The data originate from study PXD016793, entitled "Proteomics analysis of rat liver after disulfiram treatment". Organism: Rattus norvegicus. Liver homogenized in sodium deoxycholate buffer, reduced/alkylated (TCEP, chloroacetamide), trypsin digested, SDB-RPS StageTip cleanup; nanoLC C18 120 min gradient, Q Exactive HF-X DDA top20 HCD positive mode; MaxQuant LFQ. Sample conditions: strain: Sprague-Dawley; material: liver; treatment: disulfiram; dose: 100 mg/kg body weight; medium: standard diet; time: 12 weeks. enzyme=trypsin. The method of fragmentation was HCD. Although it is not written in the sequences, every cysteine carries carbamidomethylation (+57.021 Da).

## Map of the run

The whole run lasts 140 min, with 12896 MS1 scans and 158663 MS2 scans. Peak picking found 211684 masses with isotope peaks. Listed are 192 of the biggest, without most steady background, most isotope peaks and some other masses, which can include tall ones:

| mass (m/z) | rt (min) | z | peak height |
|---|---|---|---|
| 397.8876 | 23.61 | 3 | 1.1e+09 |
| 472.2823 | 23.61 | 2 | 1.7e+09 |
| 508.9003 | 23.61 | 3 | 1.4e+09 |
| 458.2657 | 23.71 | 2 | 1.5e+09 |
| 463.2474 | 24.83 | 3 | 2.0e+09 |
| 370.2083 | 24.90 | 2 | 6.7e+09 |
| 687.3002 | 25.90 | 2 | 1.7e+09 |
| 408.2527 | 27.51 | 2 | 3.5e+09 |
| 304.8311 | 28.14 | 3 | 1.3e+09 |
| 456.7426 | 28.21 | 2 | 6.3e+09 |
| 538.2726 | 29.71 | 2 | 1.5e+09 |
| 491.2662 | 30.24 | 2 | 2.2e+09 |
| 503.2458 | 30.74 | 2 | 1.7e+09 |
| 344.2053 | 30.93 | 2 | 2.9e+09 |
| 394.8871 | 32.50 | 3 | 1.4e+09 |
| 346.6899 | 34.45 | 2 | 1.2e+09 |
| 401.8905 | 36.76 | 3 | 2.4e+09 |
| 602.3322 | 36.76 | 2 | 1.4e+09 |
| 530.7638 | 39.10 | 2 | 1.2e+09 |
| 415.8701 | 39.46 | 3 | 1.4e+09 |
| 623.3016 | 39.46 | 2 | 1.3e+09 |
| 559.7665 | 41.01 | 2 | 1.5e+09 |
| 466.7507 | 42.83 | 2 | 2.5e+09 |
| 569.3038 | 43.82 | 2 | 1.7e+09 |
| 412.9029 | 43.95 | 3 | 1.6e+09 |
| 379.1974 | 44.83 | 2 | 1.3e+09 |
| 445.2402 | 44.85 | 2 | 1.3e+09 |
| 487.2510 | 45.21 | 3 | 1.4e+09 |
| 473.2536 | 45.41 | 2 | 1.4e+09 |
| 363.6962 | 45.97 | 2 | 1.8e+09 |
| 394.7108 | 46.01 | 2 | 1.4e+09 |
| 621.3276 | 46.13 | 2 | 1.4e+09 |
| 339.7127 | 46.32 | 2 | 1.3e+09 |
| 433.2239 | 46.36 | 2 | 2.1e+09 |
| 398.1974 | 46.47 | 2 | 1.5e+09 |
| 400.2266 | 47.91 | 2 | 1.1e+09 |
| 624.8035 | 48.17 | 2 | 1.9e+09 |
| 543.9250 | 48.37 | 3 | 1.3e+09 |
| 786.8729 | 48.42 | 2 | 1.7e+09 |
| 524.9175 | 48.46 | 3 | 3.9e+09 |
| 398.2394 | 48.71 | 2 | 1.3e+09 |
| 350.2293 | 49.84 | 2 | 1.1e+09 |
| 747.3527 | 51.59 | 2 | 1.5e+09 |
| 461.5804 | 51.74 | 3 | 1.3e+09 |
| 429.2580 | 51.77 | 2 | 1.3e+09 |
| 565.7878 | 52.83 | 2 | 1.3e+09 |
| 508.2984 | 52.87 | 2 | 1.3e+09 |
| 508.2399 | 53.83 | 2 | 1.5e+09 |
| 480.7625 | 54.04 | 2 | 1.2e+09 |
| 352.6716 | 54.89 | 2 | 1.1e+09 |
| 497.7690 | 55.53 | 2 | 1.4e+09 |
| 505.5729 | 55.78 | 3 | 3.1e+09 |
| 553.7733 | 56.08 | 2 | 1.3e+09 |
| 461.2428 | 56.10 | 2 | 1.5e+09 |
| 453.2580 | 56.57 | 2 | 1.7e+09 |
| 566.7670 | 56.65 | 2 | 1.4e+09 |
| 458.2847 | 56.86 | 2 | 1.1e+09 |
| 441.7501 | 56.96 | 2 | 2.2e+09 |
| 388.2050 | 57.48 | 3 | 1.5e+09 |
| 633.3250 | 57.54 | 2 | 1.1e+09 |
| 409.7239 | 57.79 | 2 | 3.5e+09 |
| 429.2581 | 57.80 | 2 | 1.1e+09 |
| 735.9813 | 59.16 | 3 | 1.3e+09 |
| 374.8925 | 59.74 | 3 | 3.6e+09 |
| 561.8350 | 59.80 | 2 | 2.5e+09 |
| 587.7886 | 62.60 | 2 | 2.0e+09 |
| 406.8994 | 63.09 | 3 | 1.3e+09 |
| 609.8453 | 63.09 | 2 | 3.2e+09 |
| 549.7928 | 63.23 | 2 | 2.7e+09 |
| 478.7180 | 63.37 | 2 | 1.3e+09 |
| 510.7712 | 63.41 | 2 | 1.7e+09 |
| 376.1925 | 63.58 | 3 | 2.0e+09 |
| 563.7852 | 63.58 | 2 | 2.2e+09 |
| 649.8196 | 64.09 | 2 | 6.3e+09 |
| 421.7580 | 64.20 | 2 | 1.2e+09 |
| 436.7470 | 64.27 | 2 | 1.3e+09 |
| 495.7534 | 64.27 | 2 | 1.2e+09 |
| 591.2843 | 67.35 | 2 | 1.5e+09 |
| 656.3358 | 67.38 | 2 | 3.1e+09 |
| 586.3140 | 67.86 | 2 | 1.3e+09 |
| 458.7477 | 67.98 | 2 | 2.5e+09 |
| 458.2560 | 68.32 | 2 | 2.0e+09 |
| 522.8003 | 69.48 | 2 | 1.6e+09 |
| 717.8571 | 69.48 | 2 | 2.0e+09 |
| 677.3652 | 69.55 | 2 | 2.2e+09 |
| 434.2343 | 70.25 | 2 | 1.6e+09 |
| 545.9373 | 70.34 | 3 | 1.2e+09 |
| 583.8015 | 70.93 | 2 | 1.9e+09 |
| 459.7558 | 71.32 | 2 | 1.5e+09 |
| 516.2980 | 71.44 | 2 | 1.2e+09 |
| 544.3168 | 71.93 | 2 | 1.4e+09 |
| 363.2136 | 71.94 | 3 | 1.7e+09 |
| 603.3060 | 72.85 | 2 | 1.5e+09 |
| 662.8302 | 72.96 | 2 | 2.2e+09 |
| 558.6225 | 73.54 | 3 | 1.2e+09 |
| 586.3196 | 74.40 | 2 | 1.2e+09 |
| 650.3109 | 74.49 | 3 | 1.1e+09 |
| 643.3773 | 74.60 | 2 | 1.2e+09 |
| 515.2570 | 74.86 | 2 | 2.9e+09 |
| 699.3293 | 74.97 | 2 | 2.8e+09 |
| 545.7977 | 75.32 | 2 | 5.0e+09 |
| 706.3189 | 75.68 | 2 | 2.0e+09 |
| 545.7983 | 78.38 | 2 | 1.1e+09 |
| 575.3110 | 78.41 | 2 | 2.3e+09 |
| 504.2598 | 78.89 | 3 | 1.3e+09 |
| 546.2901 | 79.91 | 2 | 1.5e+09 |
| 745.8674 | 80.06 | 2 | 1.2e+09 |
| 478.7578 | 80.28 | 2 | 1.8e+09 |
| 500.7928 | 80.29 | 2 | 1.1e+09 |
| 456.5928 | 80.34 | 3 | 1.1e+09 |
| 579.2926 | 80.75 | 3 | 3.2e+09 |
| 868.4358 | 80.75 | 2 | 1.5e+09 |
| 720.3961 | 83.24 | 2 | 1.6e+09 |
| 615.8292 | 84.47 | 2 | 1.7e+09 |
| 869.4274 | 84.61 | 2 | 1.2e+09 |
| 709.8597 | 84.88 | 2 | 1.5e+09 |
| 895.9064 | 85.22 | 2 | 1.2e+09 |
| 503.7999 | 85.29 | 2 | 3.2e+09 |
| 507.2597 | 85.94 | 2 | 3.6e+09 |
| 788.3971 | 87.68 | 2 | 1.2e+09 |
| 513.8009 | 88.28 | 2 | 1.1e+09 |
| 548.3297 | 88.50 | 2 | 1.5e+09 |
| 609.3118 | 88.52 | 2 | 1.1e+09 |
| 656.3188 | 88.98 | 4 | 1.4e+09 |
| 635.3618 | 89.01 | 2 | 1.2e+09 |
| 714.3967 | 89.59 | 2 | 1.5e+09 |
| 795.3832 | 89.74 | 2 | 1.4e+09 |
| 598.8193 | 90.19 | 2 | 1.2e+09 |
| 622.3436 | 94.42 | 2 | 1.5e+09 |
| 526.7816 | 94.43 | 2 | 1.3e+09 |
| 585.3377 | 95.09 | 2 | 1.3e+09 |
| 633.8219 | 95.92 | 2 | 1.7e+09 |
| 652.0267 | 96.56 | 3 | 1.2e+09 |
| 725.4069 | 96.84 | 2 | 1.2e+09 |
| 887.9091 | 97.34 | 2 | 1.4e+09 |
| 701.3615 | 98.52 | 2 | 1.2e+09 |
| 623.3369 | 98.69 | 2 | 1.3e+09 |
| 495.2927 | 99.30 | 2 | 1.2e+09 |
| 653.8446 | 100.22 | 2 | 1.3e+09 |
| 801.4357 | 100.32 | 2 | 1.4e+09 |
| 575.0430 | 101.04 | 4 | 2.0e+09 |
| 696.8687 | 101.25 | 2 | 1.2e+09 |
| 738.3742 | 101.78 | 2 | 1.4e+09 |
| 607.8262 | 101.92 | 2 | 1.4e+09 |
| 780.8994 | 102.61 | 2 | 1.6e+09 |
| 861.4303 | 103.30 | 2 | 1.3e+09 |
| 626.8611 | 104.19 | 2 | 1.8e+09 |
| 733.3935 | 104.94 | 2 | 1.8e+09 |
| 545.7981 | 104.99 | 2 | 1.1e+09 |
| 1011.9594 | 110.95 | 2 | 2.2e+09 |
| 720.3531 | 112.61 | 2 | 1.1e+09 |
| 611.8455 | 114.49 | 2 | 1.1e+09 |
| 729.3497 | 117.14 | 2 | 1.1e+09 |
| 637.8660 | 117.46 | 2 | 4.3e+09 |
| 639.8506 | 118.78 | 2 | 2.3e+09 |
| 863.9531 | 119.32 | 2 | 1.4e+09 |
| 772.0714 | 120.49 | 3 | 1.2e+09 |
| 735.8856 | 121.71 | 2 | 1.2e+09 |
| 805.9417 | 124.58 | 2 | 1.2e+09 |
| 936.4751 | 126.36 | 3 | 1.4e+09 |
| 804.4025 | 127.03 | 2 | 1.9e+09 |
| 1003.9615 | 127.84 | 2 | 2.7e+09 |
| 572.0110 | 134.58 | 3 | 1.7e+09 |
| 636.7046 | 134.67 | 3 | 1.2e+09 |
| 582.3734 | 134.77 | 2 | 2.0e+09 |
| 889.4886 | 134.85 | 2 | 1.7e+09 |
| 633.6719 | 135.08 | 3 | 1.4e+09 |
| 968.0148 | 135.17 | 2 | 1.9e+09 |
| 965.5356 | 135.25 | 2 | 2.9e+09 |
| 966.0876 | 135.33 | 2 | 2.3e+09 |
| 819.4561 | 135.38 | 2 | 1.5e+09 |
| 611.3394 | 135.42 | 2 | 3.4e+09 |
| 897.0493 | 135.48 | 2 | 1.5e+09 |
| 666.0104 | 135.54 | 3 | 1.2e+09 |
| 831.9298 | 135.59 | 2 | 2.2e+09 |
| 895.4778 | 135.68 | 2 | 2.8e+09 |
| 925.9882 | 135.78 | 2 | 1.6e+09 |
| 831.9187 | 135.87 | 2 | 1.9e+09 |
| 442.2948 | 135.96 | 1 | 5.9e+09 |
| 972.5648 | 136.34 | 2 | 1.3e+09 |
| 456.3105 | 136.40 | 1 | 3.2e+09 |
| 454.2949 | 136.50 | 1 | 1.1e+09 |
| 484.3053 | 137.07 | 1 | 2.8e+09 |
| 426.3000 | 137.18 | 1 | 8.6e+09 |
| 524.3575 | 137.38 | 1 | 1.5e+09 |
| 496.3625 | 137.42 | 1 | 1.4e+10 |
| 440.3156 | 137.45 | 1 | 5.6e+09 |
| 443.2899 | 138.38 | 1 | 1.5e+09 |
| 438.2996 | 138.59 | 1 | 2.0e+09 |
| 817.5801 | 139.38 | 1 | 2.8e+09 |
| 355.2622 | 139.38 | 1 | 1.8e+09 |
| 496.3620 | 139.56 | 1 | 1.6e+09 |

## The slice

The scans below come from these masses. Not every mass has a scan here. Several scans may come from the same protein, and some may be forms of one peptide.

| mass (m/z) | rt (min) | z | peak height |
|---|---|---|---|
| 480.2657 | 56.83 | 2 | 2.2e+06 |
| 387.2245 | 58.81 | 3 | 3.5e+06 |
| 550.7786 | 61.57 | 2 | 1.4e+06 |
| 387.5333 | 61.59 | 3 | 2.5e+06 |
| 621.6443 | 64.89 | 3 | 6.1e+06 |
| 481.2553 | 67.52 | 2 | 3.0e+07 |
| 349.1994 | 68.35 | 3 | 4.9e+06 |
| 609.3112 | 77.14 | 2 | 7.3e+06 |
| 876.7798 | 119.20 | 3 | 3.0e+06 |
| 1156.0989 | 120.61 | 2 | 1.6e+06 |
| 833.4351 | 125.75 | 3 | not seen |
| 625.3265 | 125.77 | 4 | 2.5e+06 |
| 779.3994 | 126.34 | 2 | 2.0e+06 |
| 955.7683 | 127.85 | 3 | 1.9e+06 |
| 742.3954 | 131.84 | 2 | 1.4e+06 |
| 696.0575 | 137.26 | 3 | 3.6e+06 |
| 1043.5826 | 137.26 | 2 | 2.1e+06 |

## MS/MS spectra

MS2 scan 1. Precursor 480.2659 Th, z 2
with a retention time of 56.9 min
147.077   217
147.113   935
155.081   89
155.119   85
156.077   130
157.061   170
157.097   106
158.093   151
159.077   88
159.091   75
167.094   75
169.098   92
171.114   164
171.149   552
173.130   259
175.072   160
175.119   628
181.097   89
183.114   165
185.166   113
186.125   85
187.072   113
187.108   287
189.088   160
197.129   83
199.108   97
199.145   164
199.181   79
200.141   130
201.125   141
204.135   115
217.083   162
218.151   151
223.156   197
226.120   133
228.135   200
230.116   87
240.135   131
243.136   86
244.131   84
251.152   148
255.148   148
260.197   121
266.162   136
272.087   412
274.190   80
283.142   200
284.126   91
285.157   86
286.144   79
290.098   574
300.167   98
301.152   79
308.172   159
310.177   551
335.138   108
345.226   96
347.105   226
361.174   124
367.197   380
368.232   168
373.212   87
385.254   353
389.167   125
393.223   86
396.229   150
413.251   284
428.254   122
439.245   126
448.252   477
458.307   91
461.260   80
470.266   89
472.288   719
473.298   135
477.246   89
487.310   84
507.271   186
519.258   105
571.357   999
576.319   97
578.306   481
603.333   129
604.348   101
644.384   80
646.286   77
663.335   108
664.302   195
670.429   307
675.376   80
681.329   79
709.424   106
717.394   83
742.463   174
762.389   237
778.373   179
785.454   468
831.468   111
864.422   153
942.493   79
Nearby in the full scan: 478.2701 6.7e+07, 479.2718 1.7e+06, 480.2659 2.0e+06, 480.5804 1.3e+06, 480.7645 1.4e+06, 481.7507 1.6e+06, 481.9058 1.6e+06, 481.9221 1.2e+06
Suggested sequence: SSDVVSPLR (good)
Matched peaks:
147.077	a(2)
157.061	b(2)-H2O
158.093	y(1)-NH3
175.072	b(2)
175.119	y(1)
228.135	y(4)-NH3++
272.087	b(3)-H2O
290.098	b(3)
361.174	a(4)
368.232	y(3)-NH3
385.254	y(3)
389.167	b(4)
472.288	y(4)
571.357	y(5)
670.429	y(6)
785.454	y(7)

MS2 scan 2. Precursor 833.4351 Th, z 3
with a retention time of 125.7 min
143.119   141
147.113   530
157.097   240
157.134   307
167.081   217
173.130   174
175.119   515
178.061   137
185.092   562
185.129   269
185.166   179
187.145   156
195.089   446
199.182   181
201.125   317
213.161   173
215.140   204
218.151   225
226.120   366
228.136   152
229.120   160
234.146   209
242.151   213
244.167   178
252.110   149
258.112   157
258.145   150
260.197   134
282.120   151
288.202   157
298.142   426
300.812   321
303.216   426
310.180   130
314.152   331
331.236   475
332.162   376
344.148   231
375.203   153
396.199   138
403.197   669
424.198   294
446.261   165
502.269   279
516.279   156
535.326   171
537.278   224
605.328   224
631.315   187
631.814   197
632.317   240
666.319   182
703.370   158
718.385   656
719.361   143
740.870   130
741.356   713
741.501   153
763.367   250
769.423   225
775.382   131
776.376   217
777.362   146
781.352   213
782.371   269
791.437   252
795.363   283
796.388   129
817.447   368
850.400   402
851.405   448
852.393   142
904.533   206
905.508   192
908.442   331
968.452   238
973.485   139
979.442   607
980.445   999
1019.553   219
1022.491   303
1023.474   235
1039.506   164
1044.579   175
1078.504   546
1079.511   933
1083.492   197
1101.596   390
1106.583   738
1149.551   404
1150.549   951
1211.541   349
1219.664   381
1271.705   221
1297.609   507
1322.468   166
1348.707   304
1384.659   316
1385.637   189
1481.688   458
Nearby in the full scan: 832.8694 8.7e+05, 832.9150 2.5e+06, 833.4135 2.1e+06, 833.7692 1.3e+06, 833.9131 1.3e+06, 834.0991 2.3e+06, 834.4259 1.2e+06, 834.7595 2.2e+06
Suggested sequence: TANHLEELNKELSDIQQGFLAK (firm)
Matched peaks:
147.113	y(1)
201.125	y(2)-NH3
218.151	y(2)
331.236	y(3)
396.199	a(4)
424.198	b(4)
535.326	y(5)
537.278	b(5)
631.315	b(11)-H2O++
631.814	b(11)-NH3++
632.317	b(11)-NH3++ M+1
666.319	b(6)
777.362	b(7)-H2O
791.437	y(7)
795.363	b(7)
904.533	y(8)
908.442	b(8)
973.485	b(17)-H2O++
1019.553	y(9)
1022.491	b(9)
1106.583	y(10)
1219.664	y(11)
1348.707	y(12)

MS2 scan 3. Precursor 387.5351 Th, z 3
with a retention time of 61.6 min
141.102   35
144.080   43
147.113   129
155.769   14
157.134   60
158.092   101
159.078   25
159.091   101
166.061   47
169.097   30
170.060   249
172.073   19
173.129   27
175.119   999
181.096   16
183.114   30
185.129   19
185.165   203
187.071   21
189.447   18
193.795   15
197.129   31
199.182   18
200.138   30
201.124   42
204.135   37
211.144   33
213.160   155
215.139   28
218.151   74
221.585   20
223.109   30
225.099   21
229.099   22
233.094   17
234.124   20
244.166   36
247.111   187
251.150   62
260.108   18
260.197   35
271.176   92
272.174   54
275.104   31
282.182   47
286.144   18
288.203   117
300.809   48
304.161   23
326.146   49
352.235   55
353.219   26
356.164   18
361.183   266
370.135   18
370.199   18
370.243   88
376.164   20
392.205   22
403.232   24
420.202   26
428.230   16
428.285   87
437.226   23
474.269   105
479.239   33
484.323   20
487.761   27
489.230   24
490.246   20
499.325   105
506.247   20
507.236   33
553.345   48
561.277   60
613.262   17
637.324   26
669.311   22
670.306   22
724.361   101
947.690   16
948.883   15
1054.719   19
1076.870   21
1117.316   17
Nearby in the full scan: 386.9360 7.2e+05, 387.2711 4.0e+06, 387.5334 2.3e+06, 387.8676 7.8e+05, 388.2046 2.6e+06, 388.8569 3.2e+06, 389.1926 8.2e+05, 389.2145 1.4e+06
Suggested sequence: WIHSYIGER (firm)
Matched peaks:
158.092	y(1)-NH3
159.091	imm(W)
175.119	y(1)
181.096	y(3)++
272.174	a(2)
304.161	y(2)
361.183	y(3)
437.226	b(3)
474.269	y(4)
479.239	y(8)-NH3++
487.761	y(8)++
506.247	b(4)-H2O
637.324	y(5)
669.311	b(5)-H2O
724.361	y(6)

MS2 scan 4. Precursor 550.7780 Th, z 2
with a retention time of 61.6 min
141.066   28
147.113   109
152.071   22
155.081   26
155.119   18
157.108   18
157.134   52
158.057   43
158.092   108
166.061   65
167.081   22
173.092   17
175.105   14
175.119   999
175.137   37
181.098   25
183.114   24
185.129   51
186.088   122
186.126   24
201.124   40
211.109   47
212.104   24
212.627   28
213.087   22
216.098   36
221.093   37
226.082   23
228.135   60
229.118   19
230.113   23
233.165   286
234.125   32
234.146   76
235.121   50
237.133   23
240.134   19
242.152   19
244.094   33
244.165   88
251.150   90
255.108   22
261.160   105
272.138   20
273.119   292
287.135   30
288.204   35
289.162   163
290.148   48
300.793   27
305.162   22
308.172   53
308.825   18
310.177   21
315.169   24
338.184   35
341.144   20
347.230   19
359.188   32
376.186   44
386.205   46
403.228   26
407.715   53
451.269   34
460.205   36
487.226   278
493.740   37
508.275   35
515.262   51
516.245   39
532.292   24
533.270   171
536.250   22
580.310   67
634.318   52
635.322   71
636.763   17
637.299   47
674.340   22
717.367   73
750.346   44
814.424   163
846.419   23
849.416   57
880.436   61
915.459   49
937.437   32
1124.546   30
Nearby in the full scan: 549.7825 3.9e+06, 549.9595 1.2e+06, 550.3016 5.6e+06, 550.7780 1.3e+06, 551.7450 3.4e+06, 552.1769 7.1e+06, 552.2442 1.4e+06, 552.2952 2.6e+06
Suggested sequence: ANTPHELYR (firm)
Matched peaks:
157.108	y(1)-H2O
158.092	a(2)
175.119	y(1)
186.088	b(2)
287.135	b(3)
338.184	y(2)
359.188	y(5)++
407.715	y(6)++
451.269	y(3)
515.262	y(8)++
580.310	y(4)
717.367	y(5)
814.424	y(6)
915.459	y(7)

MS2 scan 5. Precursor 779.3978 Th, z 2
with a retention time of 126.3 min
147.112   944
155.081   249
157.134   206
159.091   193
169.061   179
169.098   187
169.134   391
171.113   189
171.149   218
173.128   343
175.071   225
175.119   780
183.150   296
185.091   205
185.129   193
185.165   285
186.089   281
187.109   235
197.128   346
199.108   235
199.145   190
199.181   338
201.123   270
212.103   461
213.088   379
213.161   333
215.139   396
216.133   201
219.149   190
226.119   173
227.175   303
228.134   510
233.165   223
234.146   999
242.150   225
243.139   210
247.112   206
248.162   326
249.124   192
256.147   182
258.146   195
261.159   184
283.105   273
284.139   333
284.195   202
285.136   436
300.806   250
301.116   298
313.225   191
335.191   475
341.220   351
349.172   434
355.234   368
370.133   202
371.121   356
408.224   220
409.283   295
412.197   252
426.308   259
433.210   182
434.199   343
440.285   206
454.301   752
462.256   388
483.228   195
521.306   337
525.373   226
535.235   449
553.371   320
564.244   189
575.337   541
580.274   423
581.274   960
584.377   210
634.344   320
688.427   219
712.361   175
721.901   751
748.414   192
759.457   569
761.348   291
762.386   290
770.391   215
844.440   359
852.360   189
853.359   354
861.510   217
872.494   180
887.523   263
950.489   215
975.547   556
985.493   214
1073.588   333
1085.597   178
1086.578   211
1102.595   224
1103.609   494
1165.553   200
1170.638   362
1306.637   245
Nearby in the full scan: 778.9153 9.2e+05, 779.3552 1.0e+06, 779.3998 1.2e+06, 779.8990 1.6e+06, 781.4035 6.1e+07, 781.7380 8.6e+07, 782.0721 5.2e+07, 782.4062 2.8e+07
Suggested sequence: QGDSPWQAILLDSK (firm)
Matched peaks:
147.112	y(1)
159.091	imm(W)
169.061	b(2)-NH3
186.089	b(2)
216.133	y(2)-H2O
234.146	y(2)
283.105	b(3)-H2O
301.116	b(3)
349.172	y(3)
370.133	b(4)-H2O
371.121	b(4)-NH3
412.197	internal-PWQ
462.256	y(4)
575.337	y(5)
688.427	y(6)
759.457	y(7)
770.391	p-H2O++
852.360	b(8)-H2O
853.359	b(8)-NH3
887.523	y(8)
1073.588	y(9)
1170.638	y(10)
1306.637	b(12)-H2O

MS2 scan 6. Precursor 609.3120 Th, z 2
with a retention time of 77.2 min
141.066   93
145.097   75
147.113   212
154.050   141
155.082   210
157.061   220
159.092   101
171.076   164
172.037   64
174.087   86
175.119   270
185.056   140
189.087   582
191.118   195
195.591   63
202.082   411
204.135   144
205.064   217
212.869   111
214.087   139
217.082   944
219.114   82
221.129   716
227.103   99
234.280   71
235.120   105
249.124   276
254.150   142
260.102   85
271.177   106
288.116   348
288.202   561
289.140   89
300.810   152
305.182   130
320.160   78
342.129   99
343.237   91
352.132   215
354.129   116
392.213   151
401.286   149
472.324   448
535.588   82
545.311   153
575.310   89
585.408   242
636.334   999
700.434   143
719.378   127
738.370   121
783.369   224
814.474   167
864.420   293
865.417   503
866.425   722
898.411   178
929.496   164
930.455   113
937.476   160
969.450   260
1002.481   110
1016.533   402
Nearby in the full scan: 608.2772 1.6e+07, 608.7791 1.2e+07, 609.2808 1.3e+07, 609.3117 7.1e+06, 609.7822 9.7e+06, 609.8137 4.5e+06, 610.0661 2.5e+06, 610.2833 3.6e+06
Suggested sequence: SNSDNDIALLR (firm)
Matched peaks:
174.087	a(2)
175.119	y(1)
185.056	b(2)-NH3
202.082	b(2)
271.177	y(2)-NH3
288.202	y(2)
401.286	y(3)
472.324	y(4)
585.408	y(5)
700.434	y(6)
814.474	y(7)
929.496	y(8)
1016.533	y(9)

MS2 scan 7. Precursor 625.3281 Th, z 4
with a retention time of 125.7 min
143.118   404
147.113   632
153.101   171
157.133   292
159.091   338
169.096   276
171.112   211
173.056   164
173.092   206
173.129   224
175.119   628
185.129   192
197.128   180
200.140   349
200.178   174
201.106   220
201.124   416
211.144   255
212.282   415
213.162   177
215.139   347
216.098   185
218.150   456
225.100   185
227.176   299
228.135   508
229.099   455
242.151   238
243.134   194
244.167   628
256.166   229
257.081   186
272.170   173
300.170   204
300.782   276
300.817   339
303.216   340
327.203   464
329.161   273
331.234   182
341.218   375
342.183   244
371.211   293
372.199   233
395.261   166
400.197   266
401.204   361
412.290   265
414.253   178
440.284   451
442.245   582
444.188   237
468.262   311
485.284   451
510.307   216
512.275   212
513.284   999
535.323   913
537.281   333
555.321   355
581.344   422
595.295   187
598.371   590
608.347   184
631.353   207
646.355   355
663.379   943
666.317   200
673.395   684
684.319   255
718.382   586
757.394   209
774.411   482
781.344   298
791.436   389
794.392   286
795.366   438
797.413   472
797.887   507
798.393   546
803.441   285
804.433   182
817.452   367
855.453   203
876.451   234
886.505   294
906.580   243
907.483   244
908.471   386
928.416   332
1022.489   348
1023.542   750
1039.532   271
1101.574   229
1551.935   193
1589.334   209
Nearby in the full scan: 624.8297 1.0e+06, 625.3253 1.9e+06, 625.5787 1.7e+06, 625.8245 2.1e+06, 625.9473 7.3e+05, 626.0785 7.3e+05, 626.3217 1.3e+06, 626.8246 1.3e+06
Same neutral mass as scan 2, in a different charge state and at about the same time. Recurring here: that scan's b(6), b(7), b(9), y(1), y(2), y(3), y(5) and y(7).
Suggested sequence: TANHLEELNKELSDIQQGFLAK (firm)
Matched peaks:
147.113	y(1)
173.092	b(2)
200.140	y(2)-H2O
201.124	y(2)-NH3
218.150	y(2)
331.234	y(3)
535.323	y(5)
537.281	b(5)
646.355	y(6)-NH3
663.379	y(6)
666.317	b(6)
774.411	y(7)-NH3
791.436	y(7)
795.366	b(7)
797.887	b(14)++
798.393	b(14)++ M+1
908.471	y(16)-NH3++
1022.489	b(9)

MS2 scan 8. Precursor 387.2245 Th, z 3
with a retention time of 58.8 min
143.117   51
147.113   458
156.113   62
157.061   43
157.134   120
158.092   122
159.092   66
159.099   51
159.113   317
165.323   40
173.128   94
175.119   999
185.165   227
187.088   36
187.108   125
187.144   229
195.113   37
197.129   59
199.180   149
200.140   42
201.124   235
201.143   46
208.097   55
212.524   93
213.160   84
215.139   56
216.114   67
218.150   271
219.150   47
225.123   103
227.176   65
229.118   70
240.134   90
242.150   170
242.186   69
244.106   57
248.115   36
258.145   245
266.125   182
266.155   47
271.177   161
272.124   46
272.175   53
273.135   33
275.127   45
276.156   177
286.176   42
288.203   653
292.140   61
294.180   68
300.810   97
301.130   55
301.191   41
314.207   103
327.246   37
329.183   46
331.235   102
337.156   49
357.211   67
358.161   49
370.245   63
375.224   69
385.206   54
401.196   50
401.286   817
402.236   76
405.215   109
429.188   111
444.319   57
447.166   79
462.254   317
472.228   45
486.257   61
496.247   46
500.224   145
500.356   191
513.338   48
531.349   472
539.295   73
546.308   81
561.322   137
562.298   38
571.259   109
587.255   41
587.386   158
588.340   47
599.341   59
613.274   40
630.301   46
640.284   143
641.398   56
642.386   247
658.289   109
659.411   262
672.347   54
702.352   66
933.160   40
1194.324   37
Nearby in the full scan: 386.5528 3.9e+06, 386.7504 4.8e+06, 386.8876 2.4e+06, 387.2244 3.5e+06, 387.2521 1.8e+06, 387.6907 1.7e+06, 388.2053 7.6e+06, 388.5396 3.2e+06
Suggested sequence: LKDLEVSVEK (good)
Matched peaks:
147.113	y(1)
242.186	b(2)
258.145	y(2)-H2O
276.156	y(2)
357.211	b(3)
375.224	y(3)
462.254	y(4)
561.322	y(5)
599.341	b(5)
Likely interfering peptide: AGHYAASVIIR, 3+, precursor 386.55. Ions: y(1) 175.119, b(3) 266.125, y(2) 288.203, y(3) 401.286, b(4) 429.188, b(5) 500.224, y(4) 500.356, b(6) 571.259, y(5) 587.386

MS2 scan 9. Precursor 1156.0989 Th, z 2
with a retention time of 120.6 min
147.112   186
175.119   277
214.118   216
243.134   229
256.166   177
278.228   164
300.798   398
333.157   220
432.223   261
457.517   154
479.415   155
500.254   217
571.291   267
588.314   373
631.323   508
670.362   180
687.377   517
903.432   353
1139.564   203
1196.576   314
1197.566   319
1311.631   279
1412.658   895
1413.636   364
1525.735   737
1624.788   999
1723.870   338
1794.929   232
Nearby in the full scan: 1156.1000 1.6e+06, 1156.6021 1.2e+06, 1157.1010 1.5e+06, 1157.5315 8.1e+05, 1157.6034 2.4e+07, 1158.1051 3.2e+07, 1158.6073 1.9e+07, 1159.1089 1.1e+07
Suggested sequence: GVVNFAVVITDGHVTGNPCGGIK (firm)
Matched peaks:
147.112	y(1)
214.118	internal-VN
256.166	b(3)
333.157	internal-NFA
432.223	internal-VNFA
500.254	b(5)-NH3
571.291	b(6)-NH3
588.314	b(6)
631.323	y(6)
670.362	b(7)-NH3
687.377	b(7)
903.432	y(9)
1139.564	y(11)
1196.576	y(12)
1311.631	y(13)
1412.658	y(14)
1525.735	y(15)
1624.788	y(16)
1723.870	y(17)
1794.929	y(18)

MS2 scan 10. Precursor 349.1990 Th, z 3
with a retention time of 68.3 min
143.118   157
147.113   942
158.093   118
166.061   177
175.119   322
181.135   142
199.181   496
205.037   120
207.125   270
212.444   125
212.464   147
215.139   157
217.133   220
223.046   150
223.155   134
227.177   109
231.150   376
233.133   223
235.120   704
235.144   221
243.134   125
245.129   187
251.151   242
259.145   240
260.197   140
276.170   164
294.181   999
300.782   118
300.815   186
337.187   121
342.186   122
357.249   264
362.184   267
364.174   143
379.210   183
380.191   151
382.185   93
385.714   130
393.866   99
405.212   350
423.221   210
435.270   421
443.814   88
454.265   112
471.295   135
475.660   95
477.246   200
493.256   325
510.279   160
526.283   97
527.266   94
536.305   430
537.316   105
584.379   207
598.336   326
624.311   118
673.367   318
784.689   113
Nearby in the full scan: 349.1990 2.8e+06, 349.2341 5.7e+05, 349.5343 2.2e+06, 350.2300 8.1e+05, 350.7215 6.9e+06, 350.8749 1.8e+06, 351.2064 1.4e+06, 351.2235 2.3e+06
Suggested sequence: KFPHLEFK (firm)
Matched peaks:
147.113	y(1)
259.145	b(2)-NH3
276.170	b(2)
294.181	y(2)
337.187	y(5)++
362.184	internal-HLE-H2O
380.191	internal-HLE
382.185	internal-FPH
385.714	y(6)++
405.212	y(3)-H2O
423.221	y(3)
477.246	internal-PHLE
493.256	b(4)-NH3
510.279	b(4)
536.305	y(4)
624.311	internal-PHLEF
673.367	y(5)

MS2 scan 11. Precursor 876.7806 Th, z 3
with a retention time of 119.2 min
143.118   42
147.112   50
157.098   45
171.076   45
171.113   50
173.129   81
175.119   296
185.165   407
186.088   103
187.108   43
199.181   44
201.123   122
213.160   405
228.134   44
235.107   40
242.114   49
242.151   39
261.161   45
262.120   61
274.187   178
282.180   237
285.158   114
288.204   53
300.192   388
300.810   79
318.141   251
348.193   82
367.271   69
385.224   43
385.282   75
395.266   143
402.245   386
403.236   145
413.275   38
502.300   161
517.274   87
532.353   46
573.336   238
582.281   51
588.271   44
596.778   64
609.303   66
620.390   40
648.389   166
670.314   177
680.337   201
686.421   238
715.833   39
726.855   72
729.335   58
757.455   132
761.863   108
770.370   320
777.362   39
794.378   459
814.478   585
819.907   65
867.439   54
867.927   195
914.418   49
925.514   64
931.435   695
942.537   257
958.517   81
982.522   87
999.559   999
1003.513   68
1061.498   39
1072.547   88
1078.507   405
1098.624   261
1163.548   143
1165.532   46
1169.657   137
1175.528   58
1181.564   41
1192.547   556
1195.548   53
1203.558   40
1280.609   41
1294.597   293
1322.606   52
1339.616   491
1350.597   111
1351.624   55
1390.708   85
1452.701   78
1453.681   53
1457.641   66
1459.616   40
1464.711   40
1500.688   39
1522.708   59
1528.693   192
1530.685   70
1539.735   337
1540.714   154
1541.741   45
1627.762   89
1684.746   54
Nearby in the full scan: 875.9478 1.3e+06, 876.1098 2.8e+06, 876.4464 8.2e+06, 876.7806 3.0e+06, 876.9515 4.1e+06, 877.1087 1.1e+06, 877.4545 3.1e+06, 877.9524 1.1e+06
Suggested sequence: VGQILHPEECMYAVGQGALAVEVR isolated at M+2 (firm)
Matched peaks:
157.098	b(2)
175.119	y(1)
228.134	internal-AVG
242.151	internal-GAL
274.187	y(2)
285.158	b(3)
385.224	y(3)-H2O
403.236	y(3)
502.300	y(4)
573.336	y(5)
582.281	b(10)++
620.390	a(6)
648.389	b(6)
686.421	y(6)
729.335	b(12)++
757.455	y(7)
814.478	y(8)
867.927	y(16)-H2O++
925.514	y(9)-NH3
942.537	y(9)
982.522	y(10)-NH3
999.559	y(10)
1003.513	b(9)
1098.624	y(11)
1163.548	b(10)
1169.657	y(12)
1294.597	b(11)
1457.641	b(12)
1528.693	b(13)
1627.762	b(14)

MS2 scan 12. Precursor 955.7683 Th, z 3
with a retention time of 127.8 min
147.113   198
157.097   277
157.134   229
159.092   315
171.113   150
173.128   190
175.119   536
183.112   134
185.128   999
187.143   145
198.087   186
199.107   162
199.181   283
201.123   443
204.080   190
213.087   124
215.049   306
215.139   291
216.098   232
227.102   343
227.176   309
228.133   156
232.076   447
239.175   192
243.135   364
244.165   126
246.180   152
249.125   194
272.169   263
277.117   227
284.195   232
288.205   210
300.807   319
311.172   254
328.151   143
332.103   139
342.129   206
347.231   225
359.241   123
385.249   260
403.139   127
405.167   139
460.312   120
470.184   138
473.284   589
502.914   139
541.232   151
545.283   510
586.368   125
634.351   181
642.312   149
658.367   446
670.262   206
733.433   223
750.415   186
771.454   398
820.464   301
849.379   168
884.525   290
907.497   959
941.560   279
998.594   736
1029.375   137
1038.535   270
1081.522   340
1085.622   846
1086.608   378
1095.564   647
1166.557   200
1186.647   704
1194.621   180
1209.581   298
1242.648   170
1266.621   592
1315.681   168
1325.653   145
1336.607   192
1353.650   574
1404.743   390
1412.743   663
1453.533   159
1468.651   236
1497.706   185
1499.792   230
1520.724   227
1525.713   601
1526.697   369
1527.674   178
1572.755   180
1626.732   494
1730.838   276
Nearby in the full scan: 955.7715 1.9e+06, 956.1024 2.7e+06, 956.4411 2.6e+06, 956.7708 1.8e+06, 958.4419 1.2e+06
Suggested sequence: ACGNMFGLM[Oxidation]HGTCPETSGGLLICLPR (good) / ACGNM[Oxidation]FGLMHGTCPETSGGLLICLPR (speculative)
Matched peaks (best match):
175.119	y(1)
204.080	a(2)
228.133	internal-GGL
232.076	b(2)
272.169	y(2)
284.195	internal-GLL
328.151	internal-PET
332.103	internal-CGN
385.249	y(3)
403.139	b(4)
545.283	y(4)
658.367	y(5)
771.454	y(6)
884.525	y(7)
941.560	y(8)
998.594	y(9)
1085.622	y(10)
1166.557	y(21)++
1186.647	y(11)
1315.681	y(12)
1412.743	y(13)
1453.533	b(13)
1572.755	y(14)
1730.838	y(16)

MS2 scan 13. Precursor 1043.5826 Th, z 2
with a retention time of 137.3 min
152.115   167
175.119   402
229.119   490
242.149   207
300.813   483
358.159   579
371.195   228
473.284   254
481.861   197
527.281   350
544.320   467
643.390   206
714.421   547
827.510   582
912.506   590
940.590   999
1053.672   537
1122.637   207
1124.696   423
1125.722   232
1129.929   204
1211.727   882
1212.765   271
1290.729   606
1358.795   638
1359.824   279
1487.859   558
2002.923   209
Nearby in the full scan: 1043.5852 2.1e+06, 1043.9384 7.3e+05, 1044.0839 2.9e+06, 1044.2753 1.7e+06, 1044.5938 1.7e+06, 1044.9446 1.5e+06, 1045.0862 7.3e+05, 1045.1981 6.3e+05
Suggested sequence: LDELQEFSAIILAVAGLQR (good)
Matched peaks:
175.119	y(1)
229.119	b(2)
242.149	internal-LQ
358.159	b(3)
473.284	y(4)
544.320	y(5)
643.390	y(6)
714.421	y(7)
827.510	y(8)
940.590	y(9)
1053.672	y(10)
1124.696	y(11)
1211.727	y(12)
1358.795	y(13)
1487.859	y(14)

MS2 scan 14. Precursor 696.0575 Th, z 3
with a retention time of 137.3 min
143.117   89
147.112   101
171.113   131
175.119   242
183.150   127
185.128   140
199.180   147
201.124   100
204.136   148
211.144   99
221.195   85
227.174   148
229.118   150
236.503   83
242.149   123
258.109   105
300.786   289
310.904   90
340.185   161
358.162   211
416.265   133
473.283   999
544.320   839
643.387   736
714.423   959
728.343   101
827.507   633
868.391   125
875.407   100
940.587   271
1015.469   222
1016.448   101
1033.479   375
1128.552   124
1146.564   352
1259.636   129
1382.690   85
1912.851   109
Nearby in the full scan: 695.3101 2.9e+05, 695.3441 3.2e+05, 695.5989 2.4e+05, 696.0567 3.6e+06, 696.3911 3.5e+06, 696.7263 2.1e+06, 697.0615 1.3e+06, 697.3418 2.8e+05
The same neutral mass as scan 13, in a different charge state and at about the same time. Recurring here: that scan's b(3), y(1), y(4), y(5), y(6), y(7), y(8) and y(9).
Suggested sequence: LDELQEFSAIILAVAGLQR (good)
Matched peaks:
143.117	internal-AV-CO
171.113	internal-AV
175.119	y(1)
185.128	internal-AI
199.180	internal-II-CO
201.124	a(2)
227.174	internal-II
229.118	b(2)
242.149	internal-LQ
258.109	internal-QE
358.162	b(3)
416.265	y(3)
473.283	y(4)
544.320	y(5)
643.387	y(6)
714.423	y(7)
728.343	b(6)
827.507	y(8)
875.407	b(7)
940.587	y(9)
1015.469	b(9)-H2O
1016.448	b(9)-NH3
1033.479	b(9)
1128.552	b(10)-H2O
1146.564	b(10)
1259.636	b(11)

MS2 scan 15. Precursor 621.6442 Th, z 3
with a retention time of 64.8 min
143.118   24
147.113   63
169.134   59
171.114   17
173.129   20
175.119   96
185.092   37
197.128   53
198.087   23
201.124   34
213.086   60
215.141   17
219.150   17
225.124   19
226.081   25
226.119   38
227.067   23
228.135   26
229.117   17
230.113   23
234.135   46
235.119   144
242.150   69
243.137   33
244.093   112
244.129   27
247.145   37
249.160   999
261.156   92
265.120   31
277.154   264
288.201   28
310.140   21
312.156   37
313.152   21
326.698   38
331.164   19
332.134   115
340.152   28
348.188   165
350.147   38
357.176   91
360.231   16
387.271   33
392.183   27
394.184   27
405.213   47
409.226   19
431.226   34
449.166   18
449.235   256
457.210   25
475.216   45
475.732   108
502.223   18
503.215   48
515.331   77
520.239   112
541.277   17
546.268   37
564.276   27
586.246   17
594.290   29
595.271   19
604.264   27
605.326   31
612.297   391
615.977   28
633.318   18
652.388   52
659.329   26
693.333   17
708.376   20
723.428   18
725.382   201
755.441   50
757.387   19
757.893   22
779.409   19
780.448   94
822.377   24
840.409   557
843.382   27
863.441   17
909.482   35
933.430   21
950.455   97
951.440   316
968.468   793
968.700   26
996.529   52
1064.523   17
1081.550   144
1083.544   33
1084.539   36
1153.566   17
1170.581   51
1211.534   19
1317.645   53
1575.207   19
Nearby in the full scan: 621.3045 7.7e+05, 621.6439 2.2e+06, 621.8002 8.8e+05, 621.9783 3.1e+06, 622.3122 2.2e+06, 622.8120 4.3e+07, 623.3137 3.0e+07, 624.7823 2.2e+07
Suggested sequence: HPDPVFSSSEGAHQVLR (firm)
Matched peaks:
175.119	y(1)
235.119	b(2)
288.201	y(2)
326.698	y(5)++
332.134	b(3)-H2O
350.147	b(3)
387.271	y(3)
515.331	y(4)
546.268	b(5)
615.977	p-NH3+++
652.388	y(5)
659.329	y(12)++
693.333	b(6)
723.428	y(6)
757.387	y(14)++
757.893	y(14)++ M+1
780.448	y(7)
863.441	y(16)++
909.482	y(8)
996.529	y(9)
1083.544	y(10)
1084.539	y(10) M+1
1153.566	y(11)-NH3
1170.581	y(11)
1211.534	b(12)
1317.645	y(12)

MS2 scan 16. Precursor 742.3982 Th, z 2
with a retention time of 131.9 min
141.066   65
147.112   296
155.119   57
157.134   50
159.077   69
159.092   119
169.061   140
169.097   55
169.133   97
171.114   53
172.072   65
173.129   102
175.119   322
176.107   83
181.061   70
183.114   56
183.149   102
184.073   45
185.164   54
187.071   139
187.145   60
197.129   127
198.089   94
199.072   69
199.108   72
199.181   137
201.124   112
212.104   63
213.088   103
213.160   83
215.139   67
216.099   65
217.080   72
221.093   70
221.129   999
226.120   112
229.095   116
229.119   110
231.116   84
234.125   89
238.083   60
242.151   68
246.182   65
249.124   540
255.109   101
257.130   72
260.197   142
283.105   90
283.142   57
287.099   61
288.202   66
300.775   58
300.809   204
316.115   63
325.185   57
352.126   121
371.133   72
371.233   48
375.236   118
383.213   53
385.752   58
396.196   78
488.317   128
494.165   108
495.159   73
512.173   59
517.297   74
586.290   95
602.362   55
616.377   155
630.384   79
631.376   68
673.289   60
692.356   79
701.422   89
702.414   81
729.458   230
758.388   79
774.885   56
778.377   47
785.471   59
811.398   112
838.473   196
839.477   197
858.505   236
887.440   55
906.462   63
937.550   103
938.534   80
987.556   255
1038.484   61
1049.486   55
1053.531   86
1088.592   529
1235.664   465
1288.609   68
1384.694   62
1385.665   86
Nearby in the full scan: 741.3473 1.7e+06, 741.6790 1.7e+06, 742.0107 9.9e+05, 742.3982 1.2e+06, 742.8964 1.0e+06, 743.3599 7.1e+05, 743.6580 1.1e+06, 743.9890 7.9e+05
Suggested sequence: TFFTEELQLSIR (good)
Matched peaks:
175.119	y(1)
221.129	a(2)
231.116	b(2)-H2O
249.124	b(2)
288.202	y(2)
375.236	y(3)
396.196	b(3)
488.317	y(4)
616.377	y(5)
729.458	y(6)
858.505	y(7)
987.556	y(8)
1088.592	y(9)
1235.664	y(10)
Likely interfering peptide: EGGGNNFYGEEMVHALEQLK, 3+, precursor 741.35. Ions: y(1) 147.112, b(2) 187.071, y(2) 260.197, y(4) 517.297, y(5) 630.384, y(6) 701.422, y(7) 838.473, y(8) 937.550

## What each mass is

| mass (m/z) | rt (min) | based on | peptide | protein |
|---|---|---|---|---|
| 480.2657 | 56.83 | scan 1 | SSDVVSPLR | Ltn1 |
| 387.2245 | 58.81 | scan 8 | LKDLEVSVEK | Bag1 |
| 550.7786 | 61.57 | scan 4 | ANTPHELYR | Col6a2 |
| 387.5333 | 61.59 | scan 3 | WIHSYIGER | Proc |
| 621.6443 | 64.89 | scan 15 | HPDPVFSSSEGAHQVLR | Proc |
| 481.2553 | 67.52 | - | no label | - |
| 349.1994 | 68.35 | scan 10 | KFPHLEFK | Hmbs |
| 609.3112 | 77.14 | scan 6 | SNSDNDIALLR | Proc |
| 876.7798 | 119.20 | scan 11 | VGQILHPEECMYAVGQGALAVEVR isolated at M+2 | Hmbs |
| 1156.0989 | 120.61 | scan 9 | GVVNFAVVITDGHVTGNPCGGIK | Col6a2 |
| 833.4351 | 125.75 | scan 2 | TANHLEELNKELSDIQQGFLAK | Bag1 |
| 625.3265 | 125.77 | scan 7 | TANHLEELNKELSDIQQGFLAK | Bag1 |
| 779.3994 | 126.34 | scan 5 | QGDSPWQAILLDSK | Proc |
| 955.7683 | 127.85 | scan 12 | ACGNMFGLM[Oxidation]HGTCPETSGGLLICLPR (site uncertain) | Sephs1 |
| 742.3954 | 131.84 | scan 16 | TFFTEELQLSIR | Ltn1 |
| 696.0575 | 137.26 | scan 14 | LDELQEFSAIILAVAGLQR | - |
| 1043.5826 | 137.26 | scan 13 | LDELQEFSAIILAVAGLQR | - |

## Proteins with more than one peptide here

- Scans 1 and 16: 2 peptides of E3 ubiquitin-protein ligase listerin (Ltn1, F1M9Q3). These scans cover residues 610-618 and 1572-1583 of its 1798 residues.
- Scans 2, 7 and 8: 2 peptides of BAG family molecular chaperone regulator 1 (Bag1, B0K019). These scans cover residues 246-277 of its 358 residues.
- Scans 3, 5, 6 and 15: 4 peptides of Vitamin K-dependent protein C (Proc, P31394). These scans cover residues 22-38, 221-234, 295-305 and 444-452 of its 461 residues.
- Scans 4 and 9: 2 peptides of Collagen alpha-2(VI) chain (Col6a2, A6JKC0). These scans cover residues 160-182 and 213-221 of its 1027 residues.
- Scans 10 and 11: 2 peptides of Porphobilinogen deaminase (Hmbs, P19356). These scans cover residues 157-164 and 202-225 of its 361 residues.